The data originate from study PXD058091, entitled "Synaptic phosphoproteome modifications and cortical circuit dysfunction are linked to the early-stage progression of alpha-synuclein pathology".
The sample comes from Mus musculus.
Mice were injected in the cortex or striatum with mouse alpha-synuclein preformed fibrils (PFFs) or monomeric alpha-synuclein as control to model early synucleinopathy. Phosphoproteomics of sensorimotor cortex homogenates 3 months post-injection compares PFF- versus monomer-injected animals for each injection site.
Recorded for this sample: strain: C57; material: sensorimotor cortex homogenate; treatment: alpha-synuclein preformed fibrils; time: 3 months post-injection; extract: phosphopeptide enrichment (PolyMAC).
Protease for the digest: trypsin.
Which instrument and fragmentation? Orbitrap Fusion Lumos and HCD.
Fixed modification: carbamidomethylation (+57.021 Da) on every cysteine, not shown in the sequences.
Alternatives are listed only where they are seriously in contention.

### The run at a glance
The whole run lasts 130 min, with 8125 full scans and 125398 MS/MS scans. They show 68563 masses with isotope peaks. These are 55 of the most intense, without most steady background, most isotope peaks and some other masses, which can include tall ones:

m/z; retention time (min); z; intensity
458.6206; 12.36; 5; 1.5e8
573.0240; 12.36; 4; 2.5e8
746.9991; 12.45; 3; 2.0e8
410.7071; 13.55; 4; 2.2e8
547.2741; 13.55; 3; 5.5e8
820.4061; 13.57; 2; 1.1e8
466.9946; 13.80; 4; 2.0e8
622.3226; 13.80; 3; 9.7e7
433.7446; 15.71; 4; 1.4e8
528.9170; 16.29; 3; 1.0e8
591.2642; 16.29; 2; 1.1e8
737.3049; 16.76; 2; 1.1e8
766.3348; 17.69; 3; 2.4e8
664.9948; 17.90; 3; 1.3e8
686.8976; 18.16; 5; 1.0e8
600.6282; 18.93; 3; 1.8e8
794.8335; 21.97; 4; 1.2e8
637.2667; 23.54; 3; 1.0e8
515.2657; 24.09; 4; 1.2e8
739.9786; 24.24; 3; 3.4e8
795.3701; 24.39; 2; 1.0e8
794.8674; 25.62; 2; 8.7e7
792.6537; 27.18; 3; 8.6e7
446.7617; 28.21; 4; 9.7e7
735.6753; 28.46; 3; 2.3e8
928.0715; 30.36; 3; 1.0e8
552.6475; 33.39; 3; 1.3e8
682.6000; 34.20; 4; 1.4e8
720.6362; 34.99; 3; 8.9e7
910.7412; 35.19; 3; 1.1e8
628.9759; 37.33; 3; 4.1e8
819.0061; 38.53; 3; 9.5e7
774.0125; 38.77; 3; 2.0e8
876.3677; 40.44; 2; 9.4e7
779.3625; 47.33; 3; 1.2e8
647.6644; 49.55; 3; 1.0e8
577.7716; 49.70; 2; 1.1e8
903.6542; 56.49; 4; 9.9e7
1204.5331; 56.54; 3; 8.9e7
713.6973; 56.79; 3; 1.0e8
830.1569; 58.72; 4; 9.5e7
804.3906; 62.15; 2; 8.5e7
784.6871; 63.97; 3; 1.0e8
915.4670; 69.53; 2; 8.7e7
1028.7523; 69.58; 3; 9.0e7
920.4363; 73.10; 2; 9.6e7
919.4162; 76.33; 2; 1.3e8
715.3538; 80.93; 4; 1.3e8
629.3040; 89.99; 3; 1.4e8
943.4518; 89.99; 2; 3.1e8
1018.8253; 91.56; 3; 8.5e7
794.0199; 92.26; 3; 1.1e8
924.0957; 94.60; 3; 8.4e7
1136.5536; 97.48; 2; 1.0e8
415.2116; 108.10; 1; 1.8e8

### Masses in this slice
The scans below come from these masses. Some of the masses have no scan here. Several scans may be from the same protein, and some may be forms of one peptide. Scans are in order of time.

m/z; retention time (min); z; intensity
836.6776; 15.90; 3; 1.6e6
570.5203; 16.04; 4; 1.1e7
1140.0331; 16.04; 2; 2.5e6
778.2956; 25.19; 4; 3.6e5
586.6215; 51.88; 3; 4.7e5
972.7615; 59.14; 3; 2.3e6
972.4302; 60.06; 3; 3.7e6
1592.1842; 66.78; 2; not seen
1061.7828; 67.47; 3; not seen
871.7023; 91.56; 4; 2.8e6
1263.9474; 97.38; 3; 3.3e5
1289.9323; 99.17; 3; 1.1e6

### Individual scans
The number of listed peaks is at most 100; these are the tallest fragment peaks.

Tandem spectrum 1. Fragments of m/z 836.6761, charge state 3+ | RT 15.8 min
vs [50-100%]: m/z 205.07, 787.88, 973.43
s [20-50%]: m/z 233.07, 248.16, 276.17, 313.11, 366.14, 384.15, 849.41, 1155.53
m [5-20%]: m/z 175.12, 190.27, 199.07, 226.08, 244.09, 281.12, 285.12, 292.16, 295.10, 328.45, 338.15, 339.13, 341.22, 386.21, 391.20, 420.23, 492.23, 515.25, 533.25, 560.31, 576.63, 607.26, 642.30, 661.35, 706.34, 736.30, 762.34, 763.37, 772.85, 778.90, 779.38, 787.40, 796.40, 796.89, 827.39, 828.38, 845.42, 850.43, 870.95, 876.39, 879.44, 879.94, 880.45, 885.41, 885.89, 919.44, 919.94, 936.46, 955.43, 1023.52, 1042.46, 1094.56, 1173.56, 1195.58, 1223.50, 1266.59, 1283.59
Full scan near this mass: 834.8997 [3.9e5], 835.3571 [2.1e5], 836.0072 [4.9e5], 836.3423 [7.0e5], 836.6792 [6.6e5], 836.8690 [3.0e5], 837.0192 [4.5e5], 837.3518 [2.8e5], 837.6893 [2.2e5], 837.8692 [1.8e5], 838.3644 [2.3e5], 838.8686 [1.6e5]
Labelled peaks: no ion series assigned
Best hit: none found

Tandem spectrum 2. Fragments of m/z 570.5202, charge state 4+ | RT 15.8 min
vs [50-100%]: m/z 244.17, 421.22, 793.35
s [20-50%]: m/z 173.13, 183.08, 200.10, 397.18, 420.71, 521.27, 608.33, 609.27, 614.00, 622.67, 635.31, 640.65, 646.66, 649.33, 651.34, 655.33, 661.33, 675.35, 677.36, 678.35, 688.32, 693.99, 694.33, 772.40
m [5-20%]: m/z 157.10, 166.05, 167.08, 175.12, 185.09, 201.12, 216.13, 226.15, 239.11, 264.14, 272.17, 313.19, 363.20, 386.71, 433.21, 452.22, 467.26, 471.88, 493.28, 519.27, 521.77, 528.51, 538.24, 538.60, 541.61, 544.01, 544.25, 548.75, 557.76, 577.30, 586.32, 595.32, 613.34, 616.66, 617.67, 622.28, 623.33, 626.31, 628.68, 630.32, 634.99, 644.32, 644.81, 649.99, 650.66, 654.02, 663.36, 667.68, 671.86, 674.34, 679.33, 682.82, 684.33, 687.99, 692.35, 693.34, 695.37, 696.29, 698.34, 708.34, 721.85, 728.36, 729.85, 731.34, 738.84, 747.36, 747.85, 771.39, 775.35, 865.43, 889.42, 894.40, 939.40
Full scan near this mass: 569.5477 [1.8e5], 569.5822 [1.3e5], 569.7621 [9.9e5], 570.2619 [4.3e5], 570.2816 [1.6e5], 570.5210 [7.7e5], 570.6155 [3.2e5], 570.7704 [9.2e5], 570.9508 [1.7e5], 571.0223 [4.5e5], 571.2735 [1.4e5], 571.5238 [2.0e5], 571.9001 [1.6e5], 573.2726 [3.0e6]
Labelled peaks: 244.17 is y2 | 793.35 is y7 | 200.10 is b2 | 183.08 is b2-NH3 | 694.33 is y18^3+ isotope | 693.99 is y18^3+ | 609.27 is y5 | 397.18 is y7^2+ | 894.40 is y8 | 695.37 is y7-H3PO4 | 239.11 is b3-H2O | 557.76 is y10-H2O^2+ | 313.19 is y3-H3PO4 | 693.34 is b12^2+ | 696.29 is y6 | 729.85 is y13^2+ | 622.28 is y11-NH3^2+ | 684.33 is b12-H2O^2+ | 157.10 is y3-H3PO4^2+ | 775.35 is y7-H2O | 226.15 is y2-H2O
Best hit: AQGQIRS[+79.9663]PTKTHTPSPTS[+79.9663]PK
Conf.: 75%
Not ruled out: AQGQIRSPTKT[+79.9663]HTPSPTS[+79.9663]PK (prob. 10%); AQGQIRSPT[+79.9663]KTHTPSPTS[+79.9663]PK (prob. 5%)

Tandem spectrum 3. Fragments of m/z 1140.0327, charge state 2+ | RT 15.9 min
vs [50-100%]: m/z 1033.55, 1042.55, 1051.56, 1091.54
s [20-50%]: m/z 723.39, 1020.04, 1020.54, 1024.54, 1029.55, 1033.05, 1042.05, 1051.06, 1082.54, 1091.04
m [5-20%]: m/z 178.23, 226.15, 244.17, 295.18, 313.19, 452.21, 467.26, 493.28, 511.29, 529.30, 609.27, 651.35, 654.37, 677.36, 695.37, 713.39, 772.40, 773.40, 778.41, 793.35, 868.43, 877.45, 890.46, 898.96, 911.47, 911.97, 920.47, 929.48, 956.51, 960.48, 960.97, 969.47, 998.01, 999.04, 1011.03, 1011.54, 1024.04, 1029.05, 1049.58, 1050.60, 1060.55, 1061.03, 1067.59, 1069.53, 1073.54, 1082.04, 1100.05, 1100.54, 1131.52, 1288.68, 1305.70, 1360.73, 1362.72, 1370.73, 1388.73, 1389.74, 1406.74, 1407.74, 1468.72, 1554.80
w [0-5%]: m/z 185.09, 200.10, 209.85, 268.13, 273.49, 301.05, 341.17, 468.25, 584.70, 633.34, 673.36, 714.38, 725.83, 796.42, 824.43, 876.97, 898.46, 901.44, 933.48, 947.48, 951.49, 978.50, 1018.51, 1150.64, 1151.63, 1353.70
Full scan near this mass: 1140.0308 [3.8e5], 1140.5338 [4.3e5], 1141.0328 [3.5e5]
Labelled peaks: 723.39 is b7-H3PO4 | 1091.04 is p-H3PO4^2+ | 1389.74 is b13-H3PO4 isotope | 1388.73 is b13-H3PO4 | 793.35 is y7 | 654.37 is b6 | 313.19 is y3-H3PO4 | 695.37 is y7-H3PO4 | 609.27 is y5 | 511.29 is y5-H3PO4 | 1049.58 is b10-H3PO4 | 969.47 is b18-H3PO4^2+ | 226.15 is y2-H2O | 1468.72 is b13-H2O | 1131.52 is p-NH3^2+ | 244.17 is y2 | 898.96 is y16-H3PO4^2+ | 1360.73 is y13-H3PO4 | 1151.63 is b11-H3PO4 isotope | 1150.64 is b11-H3PO4 | 796.42 is y8-H3PO4 | 933.48 is y9-H3PO4 | 200.10 is b2
Best hit: AQGQIRS[+79.9663]PTKTHTPSPTS[+79.9663]PK
Conf.: 55%
Not ruled out: AQGQIRSPTKTHT[+79.9663]PSPTS[+79.9663]PK (prob. 15%); AQGQIRSPTKT[+79.9663]HTPSPTS[+79.9663]PK (prob. 10%); AQGQIRS[+79.9663]PTKTHTPS[+79.9663]PTSPK (prob. 5%)

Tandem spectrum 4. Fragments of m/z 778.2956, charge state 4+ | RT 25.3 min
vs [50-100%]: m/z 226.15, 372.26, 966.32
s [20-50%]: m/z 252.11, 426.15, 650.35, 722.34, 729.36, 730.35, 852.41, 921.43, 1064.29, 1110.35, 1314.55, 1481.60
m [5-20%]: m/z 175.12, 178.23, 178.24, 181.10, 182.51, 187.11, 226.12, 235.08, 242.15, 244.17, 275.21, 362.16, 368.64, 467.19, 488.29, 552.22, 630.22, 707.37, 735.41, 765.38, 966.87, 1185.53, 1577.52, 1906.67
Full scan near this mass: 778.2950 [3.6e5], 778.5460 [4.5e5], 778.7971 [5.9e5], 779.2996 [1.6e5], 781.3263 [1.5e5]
Labelled peaks: 372.26 is y3 | 966.32 is b9-H3PO4 | 226.15 is internal PK | 1064.29 is b9 | 252.11 is b2 | 852.41 is y7 | 1481.60 is y13 | 650.35 is y5 | 426.15 is b8-H3PO4^2+ | 368.64 is b7-H3PO4^2+ | 235.08 is b2-NH3 | 630.22 is internal PMDGND | 362.16 is b3-H2O | 275.21 is y2 | 467.19 is internal EEAH | 765.38 is y6 | 552.22 is b5
Best hit: HNQGDS[+79.9663]DDDVEEAHPMDGNDSDYDPKK
Conf.: 90%
Not ruled out: none close

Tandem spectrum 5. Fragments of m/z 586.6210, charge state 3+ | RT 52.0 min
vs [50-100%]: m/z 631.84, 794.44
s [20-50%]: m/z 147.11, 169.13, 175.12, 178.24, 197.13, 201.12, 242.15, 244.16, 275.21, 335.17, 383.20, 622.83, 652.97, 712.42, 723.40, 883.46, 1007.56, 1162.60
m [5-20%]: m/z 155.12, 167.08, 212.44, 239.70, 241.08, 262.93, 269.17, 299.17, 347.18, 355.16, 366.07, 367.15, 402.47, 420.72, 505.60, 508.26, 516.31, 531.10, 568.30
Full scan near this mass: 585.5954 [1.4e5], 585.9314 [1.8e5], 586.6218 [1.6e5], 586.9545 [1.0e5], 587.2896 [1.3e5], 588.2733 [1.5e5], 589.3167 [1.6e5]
Labelled peaks: 631.84 is y13^2+ | 794.44 is y7 | 723.40 is y6 | 147.11 is y1 | 622.83 is y13-H2O^2+ | 275.21 is y2 | 1007.56 is y10 | 366.07 is b3-NH3
Best hit: QS[+79.9663]SLPGTGGVASDFVKK
Conf.: 50%
Not ruled out: QSS[+79.9663]LPGTGGVASDFVKK (prob. 40%)

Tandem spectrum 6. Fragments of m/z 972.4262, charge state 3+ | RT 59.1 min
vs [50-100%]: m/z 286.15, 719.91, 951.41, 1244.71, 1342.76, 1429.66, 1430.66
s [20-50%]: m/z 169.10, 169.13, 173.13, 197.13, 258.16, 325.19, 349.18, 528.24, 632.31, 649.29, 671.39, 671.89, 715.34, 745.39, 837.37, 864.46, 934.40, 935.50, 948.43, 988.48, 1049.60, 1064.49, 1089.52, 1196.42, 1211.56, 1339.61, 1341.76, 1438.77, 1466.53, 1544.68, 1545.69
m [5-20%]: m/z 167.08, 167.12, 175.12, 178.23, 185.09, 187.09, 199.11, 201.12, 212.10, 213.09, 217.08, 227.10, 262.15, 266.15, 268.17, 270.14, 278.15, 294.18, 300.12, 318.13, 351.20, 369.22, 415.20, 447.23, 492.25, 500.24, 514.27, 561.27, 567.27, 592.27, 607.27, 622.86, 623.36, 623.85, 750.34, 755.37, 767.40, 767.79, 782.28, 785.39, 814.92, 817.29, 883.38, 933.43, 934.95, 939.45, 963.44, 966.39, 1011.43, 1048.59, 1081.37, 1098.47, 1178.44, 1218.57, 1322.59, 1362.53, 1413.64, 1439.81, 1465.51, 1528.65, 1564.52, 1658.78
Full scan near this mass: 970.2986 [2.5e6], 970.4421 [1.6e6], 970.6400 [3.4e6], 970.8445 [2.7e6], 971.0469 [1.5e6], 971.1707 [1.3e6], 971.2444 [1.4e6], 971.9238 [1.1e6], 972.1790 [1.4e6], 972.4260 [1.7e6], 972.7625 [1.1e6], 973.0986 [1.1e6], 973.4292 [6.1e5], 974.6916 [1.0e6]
Labelled peaks: 951.41 is y10 | 1064.49 is y11 | 1211.56 is y12 | 349.18 is y3 | 837.37 is y9 | 1339.61 is y13 | 325.19 is internal PVQ | 649.29 is y7 | 934.40 is y10-NH3 | 528.24 is b6-H3PO4 | 1322.59 is y13-NH3 | 750.34 is y8 | 175.12 is y1 | 262.15 is y2 | 1178.44 is b11-H2O | 592.27 is y6 | 1011.43 is b10-H3PO4 | 1098.47 is b11-H3PO4 | 883.38 is b9-H3PO4 | 1362.53 is b13-H2O
Best hit: T[+79.9663]N[+0.9840]GKGSPEEQSPSPVQFINSTGAGDSSR
Conf.: 90%
Not ruled out: none close

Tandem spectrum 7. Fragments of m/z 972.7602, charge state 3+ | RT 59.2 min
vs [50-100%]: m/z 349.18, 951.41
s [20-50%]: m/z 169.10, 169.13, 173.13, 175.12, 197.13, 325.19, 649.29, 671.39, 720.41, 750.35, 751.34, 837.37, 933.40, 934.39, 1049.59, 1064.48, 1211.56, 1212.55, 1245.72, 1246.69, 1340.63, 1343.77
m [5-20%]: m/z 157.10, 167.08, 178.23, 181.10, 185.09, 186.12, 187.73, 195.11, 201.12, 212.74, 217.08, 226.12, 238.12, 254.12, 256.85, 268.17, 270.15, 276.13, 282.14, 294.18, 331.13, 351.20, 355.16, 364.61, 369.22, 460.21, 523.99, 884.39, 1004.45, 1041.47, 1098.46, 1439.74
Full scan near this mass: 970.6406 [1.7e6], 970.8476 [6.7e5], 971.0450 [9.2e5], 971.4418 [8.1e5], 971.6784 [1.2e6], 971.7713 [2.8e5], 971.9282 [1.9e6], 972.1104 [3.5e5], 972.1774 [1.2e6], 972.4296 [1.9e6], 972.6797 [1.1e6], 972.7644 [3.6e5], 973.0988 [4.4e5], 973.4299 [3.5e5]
Labelled peaks: 951.41 is y10 | 349.18 is y3 | 649.29 is y7 | 1211.56 is y12 | 934.39 is y10-NH3 | 750.35 is y8 | 837.37 is y9 | 325.19 is internal PVQ | 175.12 is y1 | 933.40 is y10-H2O | 217.08 is b2
Best hit: TN[+0.9840]GKGSPEEQSPS[+79.9663]PVQFINSTGAGDSSR isolated at M+1
Conf.: 85%
Not ruled out: none close

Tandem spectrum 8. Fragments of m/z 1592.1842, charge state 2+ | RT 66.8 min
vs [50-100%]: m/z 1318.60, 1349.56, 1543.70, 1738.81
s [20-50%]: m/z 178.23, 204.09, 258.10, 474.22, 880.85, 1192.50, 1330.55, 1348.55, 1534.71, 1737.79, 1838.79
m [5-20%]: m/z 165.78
Labelled peaks: 1318.60 is y12 | 1543.70 is y14 | 1349.56 is b13-H3PO4 isotope | 1348.55 is b13-H3PO4 | 1737.79 is y16 | 1192.50 is b11
Best hit: SLTEMSSDFGHSS[+79.9663]PPPQPPSMNSLSSENR
Conf.: 35%
Not ruled out: SLTEMSSDFGHS[+79.9663]SPPPQPPSMNSLSSENR (prob. 15%); S[+79.9663]LTEMSSDFGHSSPPPQPPSMNSLSSENR (prob. 5%)

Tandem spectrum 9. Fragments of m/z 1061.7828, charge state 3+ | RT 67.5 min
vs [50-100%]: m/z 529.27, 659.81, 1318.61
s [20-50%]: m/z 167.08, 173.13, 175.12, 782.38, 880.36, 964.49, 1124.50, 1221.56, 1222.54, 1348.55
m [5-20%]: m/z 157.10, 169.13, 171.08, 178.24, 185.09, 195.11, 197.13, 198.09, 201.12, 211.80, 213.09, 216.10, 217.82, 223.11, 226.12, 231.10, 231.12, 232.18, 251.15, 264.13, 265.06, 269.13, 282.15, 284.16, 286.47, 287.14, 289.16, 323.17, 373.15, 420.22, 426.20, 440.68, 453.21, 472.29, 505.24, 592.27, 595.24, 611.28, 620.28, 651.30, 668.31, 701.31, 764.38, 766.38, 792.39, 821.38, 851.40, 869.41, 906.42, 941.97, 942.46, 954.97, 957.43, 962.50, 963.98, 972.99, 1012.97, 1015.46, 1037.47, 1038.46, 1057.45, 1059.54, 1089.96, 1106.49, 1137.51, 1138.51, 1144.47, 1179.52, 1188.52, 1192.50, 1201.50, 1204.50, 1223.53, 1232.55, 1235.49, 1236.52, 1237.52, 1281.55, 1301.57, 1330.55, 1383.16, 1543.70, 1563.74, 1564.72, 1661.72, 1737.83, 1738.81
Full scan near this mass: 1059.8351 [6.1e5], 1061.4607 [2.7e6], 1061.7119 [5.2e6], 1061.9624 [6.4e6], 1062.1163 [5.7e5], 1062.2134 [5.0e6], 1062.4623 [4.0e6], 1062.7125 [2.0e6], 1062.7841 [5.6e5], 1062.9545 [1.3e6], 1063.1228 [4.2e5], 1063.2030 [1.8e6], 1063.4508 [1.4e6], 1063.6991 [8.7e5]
Labelled peaks: 659.81 is y12^2+ | 1318.61 is y12 | 1221.56 is y11 | 1124.50 is y10 | 173.13 is a2 | 175.12 is y1 | 1348.55 is b13-H3PO4 | 906.42 is y8 | 869.41 is y16^2+ | 792.39 is y7 | 1543.70 is y14 | 289.16 is y2 | 1301.57 is y12-NH3 | 323.17 is internal PPQ | 1192.50 is b11 | 201.12 is b2 | 420.22 is internal PPPQ | 284.16 is b3-H2O | 1037.47 is y9 | 592.27 is y5 | 1106.49 is y10-H2O | 651.30 is y12-NH3^2+ | 1737.83 is y16 | 611.28 is y11^2+ | 264.13 is internal PPS-H2O | 505.24 is y4 | 282.15 is internal PPS
Best hit: SLTEMSSDFGHSS[+79.9663]PPPQPPSMNSLSSENR
Conf.: 55%
Not ruled out: SLTEMSSDFGHS[+79.9663]SPPPQPPSMNSLSSENR (prob. 15%); SLTEMS[+79.9663]SDFGHSSPPPQPPSMNSLSSENR (prob. 10%); SLT[+79.9663]EMSSDFGHSSPPPQPPSMNSLSSENR (prob. 10%)

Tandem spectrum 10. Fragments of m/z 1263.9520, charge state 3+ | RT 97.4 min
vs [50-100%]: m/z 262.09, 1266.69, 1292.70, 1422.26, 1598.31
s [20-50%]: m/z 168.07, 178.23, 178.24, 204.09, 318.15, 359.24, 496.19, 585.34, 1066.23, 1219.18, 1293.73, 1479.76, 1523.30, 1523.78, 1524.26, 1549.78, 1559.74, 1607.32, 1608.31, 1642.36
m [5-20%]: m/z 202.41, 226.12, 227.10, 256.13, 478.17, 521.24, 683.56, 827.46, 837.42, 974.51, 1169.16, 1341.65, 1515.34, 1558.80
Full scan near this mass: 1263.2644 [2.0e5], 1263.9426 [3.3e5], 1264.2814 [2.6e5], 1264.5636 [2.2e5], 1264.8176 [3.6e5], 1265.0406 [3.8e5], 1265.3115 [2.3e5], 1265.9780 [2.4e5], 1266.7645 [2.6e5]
Labelled peaks: 1266.69 is y12 | 1422.26 is y26^2+ | 262.09 is b2 | 1292.70 is y23^2+ | 1598.31 is y30-H3PO4^2+ | 1219.18 is y22^2+ | 585.34 is y5 | 1523.78 is y14 | 359.24 is y3 | 1549.78 is y29-H3PO4^2+ | 496.19 is b4 | 1479.76 is y27^2+ | 227.10 is internal EP | 827.46 is y7 | 226.12 is internal QP | 256.13 is internal SPA | 478.17 is b4-H2O
Best hit: TCFSPAS[+79.9663]DGSDFTFLRPLSVQ[+0.9840]QPSALALEPEALR isolated at M+1
Conf.: 45%
Not ruled out: TCFSPAS[+79.9663]DGSDFTFLRPLSVQQ[+0.9840]PSALALEPEALR isolated at M+1 (prob. 40%)

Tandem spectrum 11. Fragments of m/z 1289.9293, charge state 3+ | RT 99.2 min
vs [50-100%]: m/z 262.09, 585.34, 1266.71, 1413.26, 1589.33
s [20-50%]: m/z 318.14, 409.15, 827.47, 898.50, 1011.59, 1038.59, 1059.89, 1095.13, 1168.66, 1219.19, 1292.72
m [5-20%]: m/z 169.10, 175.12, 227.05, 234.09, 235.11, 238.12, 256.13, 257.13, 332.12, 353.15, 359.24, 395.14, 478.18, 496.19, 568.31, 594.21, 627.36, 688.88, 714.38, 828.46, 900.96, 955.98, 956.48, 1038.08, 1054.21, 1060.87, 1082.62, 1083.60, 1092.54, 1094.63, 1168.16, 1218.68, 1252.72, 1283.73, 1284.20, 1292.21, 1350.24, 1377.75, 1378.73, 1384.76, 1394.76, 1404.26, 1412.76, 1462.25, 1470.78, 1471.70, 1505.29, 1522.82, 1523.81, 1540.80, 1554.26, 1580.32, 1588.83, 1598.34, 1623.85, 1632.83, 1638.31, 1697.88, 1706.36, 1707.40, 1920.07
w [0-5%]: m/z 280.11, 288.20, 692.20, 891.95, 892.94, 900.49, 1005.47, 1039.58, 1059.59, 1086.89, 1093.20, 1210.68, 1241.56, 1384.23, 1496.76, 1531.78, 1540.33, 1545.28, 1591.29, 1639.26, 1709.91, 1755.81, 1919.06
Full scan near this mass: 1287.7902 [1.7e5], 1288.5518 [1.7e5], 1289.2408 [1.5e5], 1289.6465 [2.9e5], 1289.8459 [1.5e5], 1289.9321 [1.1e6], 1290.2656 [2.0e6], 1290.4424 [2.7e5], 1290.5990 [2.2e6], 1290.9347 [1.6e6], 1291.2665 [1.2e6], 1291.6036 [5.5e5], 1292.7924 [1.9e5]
Labelled peaks: 1266.71 is y12 | 262.09 is b2 | 585.34 is y5 | 1292.72 is y23^2+ isotope | 898.50 is y8 | 1168.66 is y21^2+ isotope | 1038.59 is y19^2+ isotope | 1011.59 is y9 | 827.47 is y7 | 1219.19 is y22^2+ isotope | 409.15 is b3 | 1292.21 is y23^2+ | 714.38 is y6 | 1412.76 is y26-H3PO4^2+ | 1038.08 is y19^2+ | 1394.76 is y13 | 496.19 is b4 | 175.12 is y1 | 359.24 is y3 | 1218.68 is y22^2+ | 478.18 is b4-H2O | 1168.16 is y21^2+ | 234.09 is a2 | 1523.81 is y14 isotope | 568.31 is y5-NH3 | 1094.63 is y20^2+ | 1082.62 is y10 | 395.14 is internal CFS | 1522.82 is y14 | 256.13 is internal SPA | 238.12 is internal SPA-H2O | 1920.07 is y18 isotope | 688.88 is y13-H2O^2+ | 1377.75 is y13-NH3 | 235.11 is internal FS | 257.13 is internal QQ | 169.10 is internal PA | 1919.06 is y18 | 288.20 is y2 | 1384.23 is y25-H3PO4^2+
Best hit: TCFSPAS[+79.9663]DGS[+79.9663]DFTFLRPLSVQQPSALALEPEALR
Conf.: 75%
Not ruled out: TCFS[+79.9663]PASDGS[+79.9663]DFTFLRPLSVQQPSALALEPEALR (prob. 20%)

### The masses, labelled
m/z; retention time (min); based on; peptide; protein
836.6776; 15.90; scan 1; unknown; -
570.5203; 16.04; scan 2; AQGQIRS[+79.9663]PTKTHTPSPTS[+79.9663]PK (site uncertain); Cap2
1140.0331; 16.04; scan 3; AQGQIRS[+79.9663]PTKTHTPSPTS[+79.9663]PK (site uncertain); Cap2
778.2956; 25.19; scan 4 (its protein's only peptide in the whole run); HNQGDS[+79.9663]DDDVEEAHPMDGNDSDYDPKK; Rcor3 (rests on one peptide)
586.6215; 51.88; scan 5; QS[+79.9663]SLPGTGGVASDFVKK (site uncertain); Wnk2
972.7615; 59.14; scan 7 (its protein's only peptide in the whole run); TN[+0.9840]GKGSPEEQSPS[+79.9663]PVQFINSTGAGDSSR isolated at M+1; Cep41 (rests on one peptide)
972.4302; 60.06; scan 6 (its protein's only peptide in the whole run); T[+79.9663]N[+0.9840]GKGSPEEQSPSPVQFINSTGAGDSSR; Cep41 (rests on one peptide)
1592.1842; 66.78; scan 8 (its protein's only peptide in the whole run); SLTEMSSDFGHSS[+79.9663]PPPQPPSMNSLSSENR (only a guess); Cyld, if the peptide is right (rests on one peptide)
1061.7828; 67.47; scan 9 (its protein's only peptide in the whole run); SLTEMSSDFGHSS[+79.9663]PPPQPPSMNSLSSENR (site uncertain); Cyld (rests on one peptide)
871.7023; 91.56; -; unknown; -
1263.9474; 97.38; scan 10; TCFSPAS[+79.9663]DGSDFTFLRPLSVQ[+0.9840]QPSALALEPEALR isolated at M+1 (uncertain); Pcdhgc5
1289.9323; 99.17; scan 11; TCFSPAS[+79.9663]DGS[+79.9663]DFTFLRPLSVQQPSALALEPEALR (site uncertain); Pcdhgc5